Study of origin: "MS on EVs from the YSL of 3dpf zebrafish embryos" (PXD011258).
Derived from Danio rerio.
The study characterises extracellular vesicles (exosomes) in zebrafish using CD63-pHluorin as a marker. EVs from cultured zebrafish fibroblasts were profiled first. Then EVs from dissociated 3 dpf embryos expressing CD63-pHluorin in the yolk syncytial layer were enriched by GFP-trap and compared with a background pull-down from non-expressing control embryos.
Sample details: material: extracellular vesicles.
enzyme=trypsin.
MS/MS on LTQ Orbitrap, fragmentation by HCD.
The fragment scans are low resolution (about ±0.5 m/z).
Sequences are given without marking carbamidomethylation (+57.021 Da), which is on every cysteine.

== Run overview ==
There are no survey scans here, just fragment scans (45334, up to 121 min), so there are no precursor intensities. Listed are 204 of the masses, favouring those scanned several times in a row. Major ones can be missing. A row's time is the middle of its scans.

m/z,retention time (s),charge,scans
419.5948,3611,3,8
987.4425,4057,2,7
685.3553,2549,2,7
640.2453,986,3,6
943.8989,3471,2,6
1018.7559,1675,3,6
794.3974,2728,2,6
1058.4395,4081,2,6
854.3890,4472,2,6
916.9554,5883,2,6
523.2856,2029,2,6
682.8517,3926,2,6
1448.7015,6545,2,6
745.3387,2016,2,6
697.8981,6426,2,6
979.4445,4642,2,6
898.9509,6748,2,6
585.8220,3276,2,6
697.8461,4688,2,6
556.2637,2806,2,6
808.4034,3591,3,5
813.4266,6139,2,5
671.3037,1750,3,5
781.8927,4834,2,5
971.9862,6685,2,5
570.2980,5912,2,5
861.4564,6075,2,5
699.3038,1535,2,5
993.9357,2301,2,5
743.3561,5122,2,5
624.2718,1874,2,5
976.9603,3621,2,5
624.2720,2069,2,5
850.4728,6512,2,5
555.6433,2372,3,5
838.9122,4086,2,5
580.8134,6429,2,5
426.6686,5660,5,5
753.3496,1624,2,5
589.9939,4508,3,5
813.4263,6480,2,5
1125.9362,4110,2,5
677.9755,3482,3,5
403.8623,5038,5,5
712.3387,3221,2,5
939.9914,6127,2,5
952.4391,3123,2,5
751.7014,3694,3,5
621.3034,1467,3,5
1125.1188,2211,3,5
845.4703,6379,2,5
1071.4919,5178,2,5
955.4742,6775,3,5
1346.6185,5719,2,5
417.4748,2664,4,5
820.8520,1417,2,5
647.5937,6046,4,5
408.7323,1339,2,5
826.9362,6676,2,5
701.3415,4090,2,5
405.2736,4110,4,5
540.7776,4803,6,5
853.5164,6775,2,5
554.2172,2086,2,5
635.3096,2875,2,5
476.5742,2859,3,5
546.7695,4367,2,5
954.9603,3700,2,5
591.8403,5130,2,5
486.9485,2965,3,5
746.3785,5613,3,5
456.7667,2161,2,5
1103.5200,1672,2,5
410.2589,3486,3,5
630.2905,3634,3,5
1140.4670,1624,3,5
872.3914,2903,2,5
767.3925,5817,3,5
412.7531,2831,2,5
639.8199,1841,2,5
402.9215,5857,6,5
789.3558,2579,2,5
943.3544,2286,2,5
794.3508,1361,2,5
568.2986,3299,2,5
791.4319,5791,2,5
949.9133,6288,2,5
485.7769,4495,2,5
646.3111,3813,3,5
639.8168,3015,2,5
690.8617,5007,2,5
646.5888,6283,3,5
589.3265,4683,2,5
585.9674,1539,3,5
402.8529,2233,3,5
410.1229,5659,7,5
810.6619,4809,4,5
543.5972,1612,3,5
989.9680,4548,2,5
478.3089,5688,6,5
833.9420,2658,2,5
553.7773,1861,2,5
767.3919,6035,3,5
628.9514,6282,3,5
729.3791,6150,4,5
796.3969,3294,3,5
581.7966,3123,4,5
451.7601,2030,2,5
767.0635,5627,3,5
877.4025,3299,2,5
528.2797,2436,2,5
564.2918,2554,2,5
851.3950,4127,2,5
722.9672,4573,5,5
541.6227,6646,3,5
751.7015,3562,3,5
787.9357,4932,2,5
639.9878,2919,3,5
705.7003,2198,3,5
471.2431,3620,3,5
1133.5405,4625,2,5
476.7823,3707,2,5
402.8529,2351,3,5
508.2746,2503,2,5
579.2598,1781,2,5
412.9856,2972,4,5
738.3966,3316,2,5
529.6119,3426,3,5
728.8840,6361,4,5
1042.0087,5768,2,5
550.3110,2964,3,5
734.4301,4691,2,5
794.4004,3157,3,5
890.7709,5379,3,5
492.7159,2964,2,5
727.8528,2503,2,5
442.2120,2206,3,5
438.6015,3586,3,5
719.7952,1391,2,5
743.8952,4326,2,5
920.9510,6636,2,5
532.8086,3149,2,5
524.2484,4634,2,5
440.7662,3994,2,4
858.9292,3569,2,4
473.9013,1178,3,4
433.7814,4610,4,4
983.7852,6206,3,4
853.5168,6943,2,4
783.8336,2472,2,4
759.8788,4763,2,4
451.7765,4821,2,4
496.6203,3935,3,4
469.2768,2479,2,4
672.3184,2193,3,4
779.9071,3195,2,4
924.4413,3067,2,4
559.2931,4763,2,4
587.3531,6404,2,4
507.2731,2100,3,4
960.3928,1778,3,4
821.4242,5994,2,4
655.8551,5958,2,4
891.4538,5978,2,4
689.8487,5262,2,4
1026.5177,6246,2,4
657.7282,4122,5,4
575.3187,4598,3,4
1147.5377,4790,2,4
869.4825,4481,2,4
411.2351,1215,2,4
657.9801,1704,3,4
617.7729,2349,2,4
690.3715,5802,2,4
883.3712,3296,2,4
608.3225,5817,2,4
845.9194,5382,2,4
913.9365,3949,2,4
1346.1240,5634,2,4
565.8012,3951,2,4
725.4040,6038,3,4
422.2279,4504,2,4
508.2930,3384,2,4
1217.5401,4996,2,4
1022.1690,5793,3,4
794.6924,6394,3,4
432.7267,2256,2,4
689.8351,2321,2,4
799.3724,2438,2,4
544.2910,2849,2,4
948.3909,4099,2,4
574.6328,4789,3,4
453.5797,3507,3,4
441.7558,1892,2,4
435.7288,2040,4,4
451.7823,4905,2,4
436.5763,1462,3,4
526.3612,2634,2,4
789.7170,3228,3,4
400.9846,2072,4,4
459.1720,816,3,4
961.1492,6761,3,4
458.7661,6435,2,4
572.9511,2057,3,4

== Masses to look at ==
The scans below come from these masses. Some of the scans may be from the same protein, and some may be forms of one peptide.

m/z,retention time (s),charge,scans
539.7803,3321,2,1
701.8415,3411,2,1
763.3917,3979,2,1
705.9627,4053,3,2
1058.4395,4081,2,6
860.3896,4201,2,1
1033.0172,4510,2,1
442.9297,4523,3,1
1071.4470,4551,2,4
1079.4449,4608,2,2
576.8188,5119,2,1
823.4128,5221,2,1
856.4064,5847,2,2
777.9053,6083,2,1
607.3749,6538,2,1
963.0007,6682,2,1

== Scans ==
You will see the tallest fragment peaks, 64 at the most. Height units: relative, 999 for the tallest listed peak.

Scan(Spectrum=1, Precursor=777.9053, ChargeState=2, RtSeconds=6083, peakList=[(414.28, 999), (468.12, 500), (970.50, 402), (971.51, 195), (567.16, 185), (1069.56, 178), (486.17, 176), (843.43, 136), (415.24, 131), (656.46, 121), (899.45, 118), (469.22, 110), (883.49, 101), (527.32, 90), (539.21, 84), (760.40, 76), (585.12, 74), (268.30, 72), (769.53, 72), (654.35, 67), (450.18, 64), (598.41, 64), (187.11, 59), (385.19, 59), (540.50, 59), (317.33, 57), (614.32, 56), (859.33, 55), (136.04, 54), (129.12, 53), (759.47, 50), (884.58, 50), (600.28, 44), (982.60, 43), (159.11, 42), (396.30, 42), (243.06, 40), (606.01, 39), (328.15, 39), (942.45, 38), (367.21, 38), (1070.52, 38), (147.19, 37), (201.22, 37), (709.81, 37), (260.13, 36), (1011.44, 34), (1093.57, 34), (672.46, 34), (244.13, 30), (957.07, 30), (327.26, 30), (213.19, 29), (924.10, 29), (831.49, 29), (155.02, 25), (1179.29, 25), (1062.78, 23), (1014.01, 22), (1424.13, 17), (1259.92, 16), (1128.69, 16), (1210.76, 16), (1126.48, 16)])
Candidate: [-17.0265]-QSEGTVSNLEIPGLK
P(correct): 99%
Source protein: Low-density lipoprotein receptor-related protein 1 isoform X1 (lrp1ab, A0A8M9PTJ2)
Assigned peaks: 129.12 (y1-H2O), 147.19 (y1), 260.13 (y2), 317.33 (y3), 328.15 (b3), 367.21 (b4-H2O), 396.30 (y4-H2O), 414.28 (y4), 415.24 (y4 13C), 468.12 (b5-H2O), 486.17 (b5), 527.32 (y5), 567.16 (b6-H2O), 585.12 (b6), 614.32 (y12(2+)), 654.35 (b7-H2O), 656.46 (y6), 672.46 (b7), 883.49 (y8), 884.58 (y8 13C), 899.45 (b9), 970.50 (y9), 971.51 (y9 13C), 1011.44 (b10-NH3), 1069.56 (y10), 1070.52 (y10 13C)

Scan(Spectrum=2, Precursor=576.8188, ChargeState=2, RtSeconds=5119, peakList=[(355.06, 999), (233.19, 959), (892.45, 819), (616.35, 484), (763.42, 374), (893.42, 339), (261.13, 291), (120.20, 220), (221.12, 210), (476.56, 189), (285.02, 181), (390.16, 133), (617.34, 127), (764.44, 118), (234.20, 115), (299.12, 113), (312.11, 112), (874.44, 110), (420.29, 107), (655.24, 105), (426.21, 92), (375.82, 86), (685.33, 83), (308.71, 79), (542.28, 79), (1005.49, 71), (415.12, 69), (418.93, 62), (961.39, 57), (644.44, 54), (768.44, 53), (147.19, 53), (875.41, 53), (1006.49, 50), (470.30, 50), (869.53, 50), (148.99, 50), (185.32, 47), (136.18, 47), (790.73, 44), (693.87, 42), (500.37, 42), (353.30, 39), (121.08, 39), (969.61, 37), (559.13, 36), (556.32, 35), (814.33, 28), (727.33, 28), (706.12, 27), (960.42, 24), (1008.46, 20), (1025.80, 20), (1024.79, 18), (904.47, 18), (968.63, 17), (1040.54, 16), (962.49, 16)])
Candidate: FIEFPVSSVK
P(correct): 99%
Source protein: Integrin beta (itgb3a, Q3LTM4)
Assigned peaks: 147.19 (y1), 233.19 (a2), 261.13 (b2), 308.71 (y6(2+)), 390.16 (b3), 420.29 (y4), 616.35 (y6), 617.34 (y6 13C), 763.42 (y7), 764.44 (y7 13C), 874.44 (y8-H2O), 892.45 (y8), 893.42 (y8 13C), 1005.49 (y9), 1006.49 (b9)

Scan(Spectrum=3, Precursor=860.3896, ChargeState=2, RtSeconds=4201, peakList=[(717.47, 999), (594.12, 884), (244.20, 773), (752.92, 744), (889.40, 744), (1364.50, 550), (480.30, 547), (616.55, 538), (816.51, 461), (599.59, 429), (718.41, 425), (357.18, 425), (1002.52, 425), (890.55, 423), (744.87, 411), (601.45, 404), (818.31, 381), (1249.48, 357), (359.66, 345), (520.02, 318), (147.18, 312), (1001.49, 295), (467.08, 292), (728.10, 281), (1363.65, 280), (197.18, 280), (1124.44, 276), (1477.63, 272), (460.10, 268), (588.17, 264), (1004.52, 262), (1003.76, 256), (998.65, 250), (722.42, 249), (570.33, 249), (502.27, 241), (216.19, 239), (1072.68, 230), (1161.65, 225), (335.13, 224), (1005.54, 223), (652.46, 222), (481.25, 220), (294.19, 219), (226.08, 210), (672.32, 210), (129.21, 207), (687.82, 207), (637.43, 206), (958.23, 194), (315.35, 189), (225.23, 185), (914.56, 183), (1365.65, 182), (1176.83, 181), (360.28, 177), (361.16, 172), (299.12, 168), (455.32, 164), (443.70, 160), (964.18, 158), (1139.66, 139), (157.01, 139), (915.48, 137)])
Candidate: NEIDDEDPNVVGEFK
P(correct): 99%
Source protein: Myoferlin isoform X1 (myof, A0AB32U070)
Assigned peaks: 129.21 (y1-H2O), 147.18 (y1), 216.19 (a2), 226.08 (b2-H2O), 244.20 (b2), 294.19 (y2), 357.18 (b3), 455.32 (b4-NH3), 480.30 (y4), 481.25 (y4 13C), 570.33 (b5-NH3), 889.40 (y8), 890.55 (y8 13C), 1004.52 (y9), 1124.44 (b10-NH3), 1363.65 (y12)

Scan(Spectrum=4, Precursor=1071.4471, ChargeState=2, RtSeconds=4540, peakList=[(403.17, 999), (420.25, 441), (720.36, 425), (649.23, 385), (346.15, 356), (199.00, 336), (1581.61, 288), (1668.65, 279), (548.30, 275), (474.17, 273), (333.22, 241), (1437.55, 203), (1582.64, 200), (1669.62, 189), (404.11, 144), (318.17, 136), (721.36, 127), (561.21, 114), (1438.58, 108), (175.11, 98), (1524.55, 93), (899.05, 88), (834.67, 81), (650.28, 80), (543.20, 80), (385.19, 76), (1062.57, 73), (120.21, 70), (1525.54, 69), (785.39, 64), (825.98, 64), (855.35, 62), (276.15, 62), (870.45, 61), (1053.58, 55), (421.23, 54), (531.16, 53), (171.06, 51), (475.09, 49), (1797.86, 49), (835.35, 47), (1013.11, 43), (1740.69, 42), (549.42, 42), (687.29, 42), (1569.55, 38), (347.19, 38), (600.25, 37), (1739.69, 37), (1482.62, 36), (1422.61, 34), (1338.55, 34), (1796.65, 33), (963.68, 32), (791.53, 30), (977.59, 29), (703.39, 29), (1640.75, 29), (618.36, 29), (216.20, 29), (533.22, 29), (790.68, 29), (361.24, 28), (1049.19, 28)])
Candidate: [+42.0106]-MATQSDLMELEMAMDP[+15.9949]DR
P(correct): 65%
Next best: [+42.0106]-MATQSDLMELEMAM[+15.9949]DPDR [15%]; [+42.0106]-MATQSDLM[+15.9949]ELEMAMDPDR [10%]
Source protein: Catenin beta-1 (ctnnb1, F1QGH7)
Assigned peaks under the best match: 175.11 (y1), 318.17 (a3), 346.15 (b3), 385.19 (y3-H2O), 403.17 (y3), 404.11 (y3 13C), 474.17 (b4), 475.09 (b4 13C), 533.22 (a5), 543.20 (b5-H2O), 561.21 (b5), 649.23 (y5), 650.28 (y5 13C), 703.39 (y6-NH3), 720.36 (y6), 721.36 (y6 13C), 791.53 (y13(2+)), 834.67 (y14(2+)), 899.05 (y15(2+)), 1062.57 (p-H2O(2+)), 1422.61 (b12), 1581.61 (y13), 1582.64 (y13 13C), 1668.65 (y14), 1669.62 (y14 13C), 1739.69 (b15), 1740.69 (b15 13C), 1796.65 (y15)

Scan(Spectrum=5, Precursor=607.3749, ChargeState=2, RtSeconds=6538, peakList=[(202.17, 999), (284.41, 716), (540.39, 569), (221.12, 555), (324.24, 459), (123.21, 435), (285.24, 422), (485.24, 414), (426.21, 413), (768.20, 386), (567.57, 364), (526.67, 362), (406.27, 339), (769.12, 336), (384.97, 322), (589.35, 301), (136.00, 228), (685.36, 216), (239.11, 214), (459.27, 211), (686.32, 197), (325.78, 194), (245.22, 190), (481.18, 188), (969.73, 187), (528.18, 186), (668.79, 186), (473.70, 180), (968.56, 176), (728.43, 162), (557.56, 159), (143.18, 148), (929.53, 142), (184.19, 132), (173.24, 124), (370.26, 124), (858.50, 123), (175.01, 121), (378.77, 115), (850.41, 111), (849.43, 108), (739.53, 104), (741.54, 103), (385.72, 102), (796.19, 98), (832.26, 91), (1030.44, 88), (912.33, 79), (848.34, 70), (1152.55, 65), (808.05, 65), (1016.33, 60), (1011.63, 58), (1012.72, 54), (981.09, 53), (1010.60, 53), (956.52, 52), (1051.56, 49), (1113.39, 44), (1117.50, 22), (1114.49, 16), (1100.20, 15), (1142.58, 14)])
Candidate: unidentified

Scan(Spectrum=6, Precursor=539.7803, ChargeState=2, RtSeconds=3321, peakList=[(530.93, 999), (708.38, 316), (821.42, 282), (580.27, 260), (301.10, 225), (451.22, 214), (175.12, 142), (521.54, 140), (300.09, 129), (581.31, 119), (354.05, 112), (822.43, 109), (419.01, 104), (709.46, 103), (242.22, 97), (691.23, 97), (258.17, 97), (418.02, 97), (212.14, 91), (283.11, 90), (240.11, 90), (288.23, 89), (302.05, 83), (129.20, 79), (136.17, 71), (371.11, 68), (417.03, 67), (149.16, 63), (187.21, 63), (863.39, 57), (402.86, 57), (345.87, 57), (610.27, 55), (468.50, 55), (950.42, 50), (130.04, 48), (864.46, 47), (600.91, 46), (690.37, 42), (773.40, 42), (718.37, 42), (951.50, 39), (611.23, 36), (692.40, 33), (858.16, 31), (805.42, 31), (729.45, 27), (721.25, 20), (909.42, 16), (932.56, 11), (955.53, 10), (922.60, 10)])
Candidate: QELQEYLR
P(correct): 99%
Source protein: Nucleolar protein 56 (nop56, Q6DRE5)
Assigned peaks: 136.17 (Y immonium), 175.12 (y1), 240.11 (b2-H2O), 258.17 (b2), 288.23 (y2), 371.11 (b3), 451.22 (y3), 530.93 (p-H2O(2+)), 580.27 (y4), 581.31 (y4 13C), 610.27 (b5-H2O), 690.37 (y5-H2O), 708.38 (y5), 709.46 (y5 13C), 773.40 (b6-H2O), 821.42 (y6), 822.43 (y6 13C), 932.56 (y7-H2O), 950.42 (y7), 951.50 (y7 13C)

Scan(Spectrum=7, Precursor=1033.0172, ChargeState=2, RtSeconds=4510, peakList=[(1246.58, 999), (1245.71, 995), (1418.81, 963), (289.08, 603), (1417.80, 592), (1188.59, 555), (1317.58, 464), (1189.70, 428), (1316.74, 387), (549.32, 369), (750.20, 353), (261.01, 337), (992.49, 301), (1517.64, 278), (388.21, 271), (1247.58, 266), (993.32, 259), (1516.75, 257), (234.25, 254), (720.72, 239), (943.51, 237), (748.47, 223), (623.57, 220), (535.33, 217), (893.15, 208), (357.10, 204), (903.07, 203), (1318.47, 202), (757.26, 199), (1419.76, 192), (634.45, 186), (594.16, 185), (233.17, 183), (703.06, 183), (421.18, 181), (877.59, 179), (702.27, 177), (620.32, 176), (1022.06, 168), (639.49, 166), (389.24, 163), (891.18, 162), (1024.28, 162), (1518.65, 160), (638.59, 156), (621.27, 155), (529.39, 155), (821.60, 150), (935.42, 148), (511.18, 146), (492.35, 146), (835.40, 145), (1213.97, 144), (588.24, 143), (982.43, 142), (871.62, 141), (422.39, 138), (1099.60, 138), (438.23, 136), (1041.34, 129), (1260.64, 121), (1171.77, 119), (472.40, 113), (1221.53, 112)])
Candidate: FICQVTAGPVGTAESATEVK
P(correct): 99%
Source protein: Basal cell adhesion molecule isoform 1 precursor (bcam, A0AB13A3N4)
Assigned peaks: 233.17 (a2), 261.01 (b2), 421.18 (b3), 529.39 (y5-H2O), 549.32 (b4), 620.32 (a5), 623.57 (y13(2+)), 634.45 (y6), 877.59 (b8), 903.07 (y18(2+)), 935.42 (y9), 992.49 (y10), 1024.28 (p-H2O(2+)), 1188.59 (y12), 1189.70 (y12 13C), 1245.71 (y13), 1316.74 (y14), 1417.80 (y15), 1516.75 (y16), 1517.64 (y16 13C)

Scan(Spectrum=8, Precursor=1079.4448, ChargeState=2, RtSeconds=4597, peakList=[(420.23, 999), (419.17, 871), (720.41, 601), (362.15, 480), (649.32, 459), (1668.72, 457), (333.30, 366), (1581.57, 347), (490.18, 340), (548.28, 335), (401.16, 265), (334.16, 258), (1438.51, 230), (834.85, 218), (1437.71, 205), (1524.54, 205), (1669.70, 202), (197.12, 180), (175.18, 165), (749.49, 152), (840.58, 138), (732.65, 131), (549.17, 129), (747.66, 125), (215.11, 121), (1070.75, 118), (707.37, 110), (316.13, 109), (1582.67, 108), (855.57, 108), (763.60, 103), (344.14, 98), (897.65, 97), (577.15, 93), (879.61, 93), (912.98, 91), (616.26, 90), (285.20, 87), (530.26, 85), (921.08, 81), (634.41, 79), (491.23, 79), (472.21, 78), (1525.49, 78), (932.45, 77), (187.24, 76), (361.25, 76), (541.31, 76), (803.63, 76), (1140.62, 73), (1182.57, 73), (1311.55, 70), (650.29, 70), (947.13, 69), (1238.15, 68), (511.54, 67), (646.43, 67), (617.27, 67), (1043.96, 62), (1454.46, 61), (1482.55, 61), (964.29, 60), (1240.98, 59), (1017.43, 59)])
Candidate: [+42.0106]-M[+15.9949]ATQSDLM[+15.9949]ELEMAMDPDR
P(correct): 75%
Next best: [+42.0106]-M[+15.9949]ATQSDLMELEMAM[+15.9949]DPDR [10%]
Source protein: Catenin beta-1 (ctnnb1, F1QGH7)
Assigned peaks under the best match: 175.18 (y1), 344.14 (b3-H2O), 362.15 (b3), 472.21 (b4-H2O), 490.18 (b4), 491.23 (b4 13C), 530.26 (y9-H2O(2+)), 577.15 (b5), 616.26 (y5-NH3), 834.85 (y14(2+)), 964.29 (y8), 1070.75 (p-H2O(2+)), 1454.46 (b12), 1581.57 (y13), 1582.67 (y13 13C), 1668.72 (y14), 1669.70 (y14 13C)

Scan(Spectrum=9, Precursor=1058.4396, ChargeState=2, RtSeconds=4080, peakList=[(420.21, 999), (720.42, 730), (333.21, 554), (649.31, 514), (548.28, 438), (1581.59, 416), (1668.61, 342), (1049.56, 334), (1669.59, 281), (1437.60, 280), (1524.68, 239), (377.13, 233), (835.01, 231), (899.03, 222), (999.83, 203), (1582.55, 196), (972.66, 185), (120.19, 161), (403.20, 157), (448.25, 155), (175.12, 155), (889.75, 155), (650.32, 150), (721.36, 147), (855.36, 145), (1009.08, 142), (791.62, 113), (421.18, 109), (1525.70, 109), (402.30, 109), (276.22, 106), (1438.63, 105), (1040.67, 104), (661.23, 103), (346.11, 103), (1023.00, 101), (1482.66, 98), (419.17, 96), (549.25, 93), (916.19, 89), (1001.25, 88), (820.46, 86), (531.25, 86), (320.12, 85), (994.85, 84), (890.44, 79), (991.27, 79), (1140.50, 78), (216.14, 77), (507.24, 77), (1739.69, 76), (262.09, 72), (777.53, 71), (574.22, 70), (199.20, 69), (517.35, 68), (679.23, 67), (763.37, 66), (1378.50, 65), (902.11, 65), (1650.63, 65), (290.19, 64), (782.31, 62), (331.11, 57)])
Candidate: M[+15.9949]ATQSDLMELEMAM[+15.9949]DPDR
P(correct): 85%
Next best: M[+15.9949]ATQSDLM[+15.9949]ELEMAMDPDR [5%]; M[+15.9949]ATQSDLMELEMAMDP[+15.9949]DR [5%]
Source protein: Catenin beta-1 (ctnnb1, F1QGH7)
Assigned peaks under the best match: 120.19 (a1), 175.12 (y1), 290.19 (y2), 320.12 (b3), 420.21 (a4), 448.25 (b4), 507.24 (a5), 517.35 (b5-H2O), 649.31 (y5), 650.32 (b6), 720.42 (y6), 721.36 (y6 13C), 763.37 (b7), 782.31 (y13-H2O(2+)), 791.62 (y13(2+)), 835.01 (y14(2+)), 899.03 (y15(2+)), 1049.56 (p-H2O(2+)), 1378.50 (b12-H2O), 1581.59 (y13), 1582.55 (y13 13C), 1650.63 (y14-H2O), 1668.61 (y14), 1669.59 (y14 13C)

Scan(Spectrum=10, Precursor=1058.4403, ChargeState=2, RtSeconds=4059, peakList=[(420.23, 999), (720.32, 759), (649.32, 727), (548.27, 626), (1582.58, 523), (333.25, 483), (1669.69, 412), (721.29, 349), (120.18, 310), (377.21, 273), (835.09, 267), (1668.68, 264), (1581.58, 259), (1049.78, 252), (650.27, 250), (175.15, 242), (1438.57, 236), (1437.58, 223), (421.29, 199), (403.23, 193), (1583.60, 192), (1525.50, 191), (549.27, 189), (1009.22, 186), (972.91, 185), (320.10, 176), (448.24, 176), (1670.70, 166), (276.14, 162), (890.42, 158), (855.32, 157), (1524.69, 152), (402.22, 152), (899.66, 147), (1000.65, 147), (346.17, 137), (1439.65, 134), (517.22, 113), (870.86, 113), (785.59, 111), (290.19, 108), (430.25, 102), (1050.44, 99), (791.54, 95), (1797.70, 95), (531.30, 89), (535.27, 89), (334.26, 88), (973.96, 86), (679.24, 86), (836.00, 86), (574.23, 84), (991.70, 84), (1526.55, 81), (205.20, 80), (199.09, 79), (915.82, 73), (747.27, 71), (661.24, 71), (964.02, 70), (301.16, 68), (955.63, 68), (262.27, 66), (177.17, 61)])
Same precursor as scan 9 and at about the same time. Shared peaks include scan 9's y1, y2, y5, y6, y13, y13(2+), y14 and y14(2+).
Candidate: M[+15.9949]ATQSDLMELEMAM[+15.9949]DPDR
P(correct): 50%
Next best: M[+15.9949]ATQSDLM[+15.9949]ELEMAMDPDR [35%]; anything else [15%]
Source protein: Catenin beta-1 (ctnnb1, F1QGH7)
Assigned peaks under the best match: 120.18 (a1), 175.15 (y1), 290.19 (y2), 320.10 (b3), 420.23 (a4), 430.25 (b4-H2O), 448.24 (b4), 517.22 (b5-H2O), 535.27 (b5), 649.32 (y5), 650.27 (b6), 720.32 (y6), 721.29 (y6 13C), 791.54 (y13(2+)), 835.09 (y14(2+)), 1049.78 (p-H2O(2+)), 1581.58 (y13), 1668.68 (y14)

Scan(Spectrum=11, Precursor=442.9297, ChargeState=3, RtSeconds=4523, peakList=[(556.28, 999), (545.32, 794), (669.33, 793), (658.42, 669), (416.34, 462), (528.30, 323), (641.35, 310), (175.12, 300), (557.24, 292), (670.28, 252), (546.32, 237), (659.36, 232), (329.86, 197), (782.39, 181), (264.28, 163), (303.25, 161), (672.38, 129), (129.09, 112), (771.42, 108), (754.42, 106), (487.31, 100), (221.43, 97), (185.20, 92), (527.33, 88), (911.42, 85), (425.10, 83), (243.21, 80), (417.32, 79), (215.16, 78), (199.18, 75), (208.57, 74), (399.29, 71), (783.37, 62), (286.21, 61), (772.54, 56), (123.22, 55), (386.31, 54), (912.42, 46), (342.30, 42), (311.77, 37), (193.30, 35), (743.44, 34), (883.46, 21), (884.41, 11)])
Candidate: QKIADLIEQIR
P(correct): 70%
Next best: QKIADLEIQIR [5%]; anything else [25%]
Assigned peaks under the best match: 129.09 (b2(2+)), 175.12 (y1), 208.57 (y3(2+)), 221.43 (b4(2+)), 329.86 (y5(2+)), 342.30 (a3), 386.31 (y6(2+)), 399.29 (y3-NH3), 416.34 (y3), 417.32 (y3 13C), 545.32 (y4), 546.32 (y4 13C), 556.28 (b5), 557.24 (b5 13C), 641.35 (y5-NH3 or a6), 658.42 (y5), 659.36 (y5 13C), 669.33 (b6), 670.28 (b6 13C), 754.42 (y6-NH3 or a7), 771.42 (y6), 772.54 (y6 13C), 782.39 (b7), 783.37 (b7 13C), 911.42 (b8), 912.42 (b8 13C)

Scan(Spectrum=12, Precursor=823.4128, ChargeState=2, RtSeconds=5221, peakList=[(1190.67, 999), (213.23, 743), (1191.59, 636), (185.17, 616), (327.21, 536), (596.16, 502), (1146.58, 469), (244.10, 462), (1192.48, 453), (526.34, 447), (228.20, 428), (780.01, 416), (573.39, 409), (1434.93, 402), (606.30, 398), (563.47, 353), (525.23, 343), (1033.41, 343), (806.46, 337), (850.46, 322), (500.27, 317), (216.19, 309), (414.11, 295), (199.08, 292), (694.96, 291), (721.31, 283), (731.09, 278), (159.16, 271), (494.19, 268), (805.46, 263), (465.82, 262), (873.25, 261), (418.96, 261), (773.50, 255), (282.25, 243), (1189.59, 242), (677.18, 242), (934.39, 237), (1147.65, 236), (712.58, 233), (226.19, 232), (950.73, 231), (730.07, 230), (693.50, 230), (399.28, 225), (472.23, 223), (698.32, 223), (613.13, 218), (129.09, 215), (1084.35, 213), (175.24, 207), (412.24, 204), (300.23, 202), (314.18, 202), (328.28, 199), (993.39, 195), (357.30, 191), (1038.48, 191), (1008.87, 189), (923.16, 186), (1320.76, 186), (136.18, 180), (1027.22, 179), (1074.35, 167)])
Candidate: TPDSVIVESLEAEEK
P(correct): 90%
Source protein: Phospholipid-transporting ATPase IA isoform X1 (atp8a1, A0AC58H8J7)
Assigned peaks: 129.09 (y1-H2O), 199.08 (b2), 314.18 (b3), 472.23 (a5), 500.27 (b5), 613.13 (b6), 712.58 (b7), 805.46 (y7), 934.39 (y8), 1033.41 (y9), 1146.58 (y10), 1147.65 (y10 13C)

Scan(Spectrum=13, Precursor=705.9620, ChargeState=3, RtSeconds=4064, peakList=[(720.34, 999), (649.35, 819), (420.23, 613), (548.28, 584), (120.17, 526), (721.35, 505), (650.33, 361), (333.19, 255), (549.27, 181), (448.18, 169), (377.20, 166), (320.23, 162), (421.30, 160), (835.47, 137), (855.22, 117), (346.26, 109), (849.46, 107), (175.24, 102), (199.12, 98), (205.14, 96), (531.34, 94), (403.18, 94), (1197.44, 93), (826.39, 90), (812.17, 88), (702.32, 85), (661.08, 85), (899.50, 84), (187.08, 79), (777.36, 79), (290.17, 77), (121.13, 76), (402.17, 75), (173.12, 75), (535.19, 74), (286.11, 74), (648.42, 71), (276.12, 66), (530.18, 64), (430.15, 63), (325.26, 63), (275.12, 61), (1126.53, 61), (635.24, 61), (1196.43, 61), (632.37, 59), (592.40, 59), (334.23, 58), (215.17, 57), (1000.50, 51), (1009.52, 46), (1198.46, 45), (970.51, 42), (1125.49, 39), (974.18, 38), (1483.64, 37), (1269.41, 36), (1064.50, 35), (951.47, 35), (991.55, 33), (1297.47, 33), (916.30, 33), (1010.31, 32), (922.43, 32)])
Same neutral mass as scan 9, in a different charge state and at about the same time. Shared peaks include scan 9's b3, b4, y1, y2, y5 and y6.
Candidate: M[+15.9949]ATQSDLMELEMAM[+15.9949]DPDR
P(correct): 90%
Source protein: Catenin beta-1 (ctnnb1, F1QGH7)
Assigned peaks: 120.17 (a1), 175.24 (y1), 290.17 (y2), 320.23 (b3), 325.26 (y5(2+)), 420.23 (a4), 430.15 (b4-H2O), 448.18 (b4), 535.19 (b5), 649.35 (y5), 702.32 (y6-H2O), 720.34 (y6), 721.35 (y6 13C)

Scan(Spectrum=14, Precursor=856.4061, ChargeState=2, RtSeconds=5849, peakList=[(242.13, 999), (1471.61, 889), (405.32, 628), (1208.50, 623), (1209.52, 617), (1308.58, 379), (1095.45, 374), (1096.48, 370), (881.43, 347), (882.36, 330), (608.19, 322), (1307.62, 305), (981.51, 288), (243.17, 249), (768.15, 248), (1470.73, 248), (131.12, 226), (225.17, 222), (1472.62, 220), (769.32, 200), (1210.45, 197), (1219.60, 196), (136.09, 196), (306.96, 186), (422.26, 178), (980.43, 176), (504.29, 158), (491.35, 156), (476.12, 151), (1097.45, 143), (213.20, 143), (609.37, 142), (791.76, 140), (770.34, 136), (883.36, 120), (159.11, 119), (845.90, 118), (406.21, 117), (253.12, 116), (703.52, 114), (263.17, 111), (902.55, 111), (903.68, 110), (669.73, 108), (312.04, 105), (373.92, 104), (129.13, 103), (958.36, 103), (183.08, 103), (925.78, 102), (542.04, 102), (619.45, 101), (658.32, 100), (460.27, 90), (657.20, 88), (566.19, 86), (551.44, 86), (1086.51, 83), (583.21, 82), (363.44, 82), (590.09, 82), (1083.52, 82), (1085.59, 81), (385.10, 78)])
Candidate: IQYVLDVLCGEDCK
P(correct): 99%
Source protein: Si:ch211-286o17.1 (si:ch211-286o17.1, A0A0R4IT40)
Assigned peaks: 129.13 (y1-H2O), 136.09 (Y immonium), 225.17 (b2-NH3), 242.13 (b2), 306.96 (y2), 405.32 (b3), 406.21 (b3 13C), 422.26 (y3), 504.29 (b4), 551.44 (y4), 608.19 (y5), 609.37 (y5 13C), 768.15 (y6), 881.43 (y7), 980.43 (y8), 1086.51 (b9-H2O), 1095.45 (y9), 1208.50 (y10), 1307.62 (y11), 1470.73 (y12)

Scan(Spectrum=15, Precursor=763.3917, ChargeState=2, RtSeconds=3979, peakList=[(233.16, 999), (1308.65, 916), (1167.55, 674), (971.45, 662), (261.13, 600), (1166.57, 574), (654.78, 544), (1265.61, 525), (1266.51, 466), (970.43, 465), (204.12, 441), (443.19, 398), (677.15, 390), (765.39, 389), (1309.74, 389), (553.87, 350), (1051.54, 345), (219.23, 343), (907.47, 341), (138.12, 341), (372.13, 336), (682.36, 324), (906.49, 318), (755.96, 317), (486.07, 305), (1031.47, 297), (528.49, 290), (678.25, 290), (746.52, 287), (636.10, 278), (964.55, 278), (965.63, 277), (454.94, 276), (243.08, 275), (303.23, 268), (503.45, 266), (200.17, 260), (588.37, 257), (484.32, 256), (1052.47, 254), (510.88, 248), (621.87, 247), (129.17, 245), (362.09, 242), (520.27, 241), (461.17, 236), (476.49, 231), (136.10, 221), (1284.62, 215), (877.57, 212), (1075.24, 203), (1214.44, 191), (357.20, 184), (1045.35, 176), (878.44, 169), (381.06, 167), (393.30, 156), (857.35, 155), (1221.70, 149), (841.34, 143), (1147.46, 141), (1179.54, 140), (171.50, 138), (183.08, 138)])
Candidate: IFVDSSISSSAEVGK
P(correct): 99%
Source protein: Basal cell adhesion molecule isoform 1 precursor (bcam, A0AB13A3N4)
Assigned peaks: 129.17 (y1-H2O), 204.12 (y2), 233.16 (a2), 243.08 (b2-H2O), 261.13 (b2), 303.23 (y3), 677.15 (y7), 877.57 (y9), 964.55 (y10), 1051.54 (y11), 1052.47 (y11 13C), 1166.57 (y12), 1265.61 (y13), 1266.51 (y13 13C)

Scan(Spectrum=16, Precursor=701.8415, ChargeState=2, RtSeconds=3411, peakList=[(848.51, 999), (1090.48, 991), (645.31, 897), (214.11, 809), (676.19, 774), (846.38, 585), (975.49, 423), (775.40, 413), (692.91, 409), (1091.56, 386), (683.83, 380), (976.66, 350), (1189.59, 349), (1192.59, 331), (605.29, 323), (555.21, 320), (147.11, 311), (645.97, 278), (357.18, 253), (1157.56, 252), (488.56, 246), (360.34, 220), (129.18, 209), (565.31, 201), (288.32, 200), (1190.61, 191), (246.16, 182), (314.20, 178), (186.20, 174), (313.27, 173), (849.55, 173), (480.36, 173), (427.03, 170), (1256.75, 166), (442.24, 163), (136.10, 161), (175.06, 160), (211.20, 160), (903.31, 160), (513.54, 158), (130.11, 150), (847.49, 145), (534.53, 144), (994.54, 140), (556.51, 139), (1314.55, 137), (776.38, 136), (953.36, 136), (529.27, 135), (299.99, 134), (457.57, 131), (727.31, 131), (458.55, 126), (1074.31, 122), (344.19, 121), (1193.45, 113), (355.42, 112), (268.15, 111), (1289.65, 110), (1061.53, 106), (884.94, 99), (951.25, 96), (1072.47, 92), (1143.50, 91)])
Candidate: VNVDEAVANMGQR
P(correct): 99%
Source protein: Si:ch211-286o17.1 (si:ch211-286o17.1, A0A0R4IT40)
Assigned peaks: 175.06 (y1), 186.20 (a2), 214.11 (b2), 313.27 (b3), 360.34 (y3), 529.27 (a5), 605.29 (y5), 676.19 (y6), 692.91 (p-H2O(2+)), 727.31 (b7), 775.40 (y7), 776.38 (y7 13C), 846.38 (y8), 847.49 (y8 13C), 975.49 (y9), 1072.47 (y10-H2O), 1090.48 (y10), 1091.56 (y10 13C), 1189.59 (y11), 1190.61 (y11 13C)

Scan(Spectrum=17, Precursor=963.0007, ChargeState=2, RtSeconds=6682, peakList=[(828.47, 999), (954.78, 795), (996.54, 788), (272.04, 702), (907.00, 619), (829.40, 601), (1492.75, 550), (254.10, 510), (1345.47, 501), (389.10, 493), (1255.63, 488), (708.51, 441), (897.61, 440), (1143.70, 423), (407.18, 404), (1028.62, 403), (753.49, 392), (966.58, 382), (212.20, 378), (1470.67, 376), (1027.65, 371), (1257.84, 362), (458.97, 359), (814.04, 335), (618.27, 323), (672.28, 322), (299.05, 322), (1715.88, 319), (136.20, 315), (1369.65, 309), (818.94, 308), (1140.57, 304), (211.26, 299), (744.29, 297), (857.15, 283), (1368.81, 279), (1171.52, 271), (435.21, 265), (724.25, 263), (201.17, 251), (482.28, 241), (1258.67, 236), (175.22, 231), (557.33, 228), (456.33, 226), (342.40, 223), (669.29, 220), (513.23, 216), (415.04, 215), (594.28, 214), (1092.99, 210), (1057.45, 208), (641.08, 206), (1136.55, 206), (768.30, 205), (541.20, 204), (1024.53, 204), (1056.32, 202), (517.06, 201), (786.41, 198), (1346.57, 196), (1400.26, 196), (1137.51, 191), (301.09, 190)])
Candidate: IPMNTLDLAQPIEQWR
P(correct): 99%
Source protein: Synaptotagmin-2 isoform X1 (syt2a, A0AC58INT1)
Assigned peaks: 175.22 (y1), 211.26 (b2), 342.40 (b3), 456.33 (b4), 557.33 (b5), 618.27 (y4), 768.30 (b7-NH3), 828.47 (y6), 829.40 (y6 13C), 1027.65 (y8), 1140.57 (y9), 1255.63 (y10), 1368.81 (y11)

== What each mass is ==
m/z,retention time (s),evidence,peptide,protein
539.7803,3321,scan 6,QELQEYLR,nop56
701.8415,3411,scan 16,VNVDEAVANMGQR,si:ch211-286o17.1
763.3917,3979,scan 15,IFVDSSISSSAEVGK,bcam
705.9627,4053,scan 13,M[+15.9949]ATQSDLMELEMAM[+15.9949]DPDR,ctnnb1
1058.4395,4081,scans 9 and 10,M[+15.9949]ATQSDLMELEMAM[+15.9949]DPDR (site uncertain),ctnnb1
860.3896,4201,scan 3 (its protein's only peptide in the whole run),NEIDDEDPNVVGEFK,myof (rests on one peptide)
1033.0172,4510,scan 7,FICQVTAGPVGTAESATEVK,bcam
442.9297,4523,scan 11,QKIADLIEQIR (uncertain),-
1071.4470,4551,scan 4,[+42.0106]-MATQSDLMELEMAMDP[+15.9949]DR (site uncertain),ctnnb1
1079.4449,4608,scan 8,[+42.0106]-M[+15.9949]ATQSDLM[+15.9949]ELEMAMDPDR (site uncertain),ctnnb1
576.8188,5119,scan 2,FIEFPVSSVK,itgb3a
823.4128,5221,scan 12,TPDSVIVESLEAEEK,atp8a1
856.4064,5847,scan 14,IQYVLDVLCGEDCK,si:ch211-286o17.1
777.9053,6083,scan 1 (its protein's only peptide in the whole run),[-17.0265]-QSEGTVSNLEIPGLK,lrp1ab (rests on one peptide)
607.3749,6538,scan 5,unknown,-
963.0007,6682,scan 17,IPMNTLDLAQPIEQWR,syt2a

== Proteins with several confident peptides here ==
- Scans 7 and 15: 2 peptides of Basal cell adhesion molecule isoform 1 precursor (bcam, A0AB13A3N4). These scans cover residues 111-130 and 147-161 of its 611 residues.
- Scans 14 and 16: 2 peptides of Si:ch211-286o17.1 (si:ch211-286o17.1, A0A0R4IT40). These scans cover residues 129-142 and 181-193 of its 288 residues.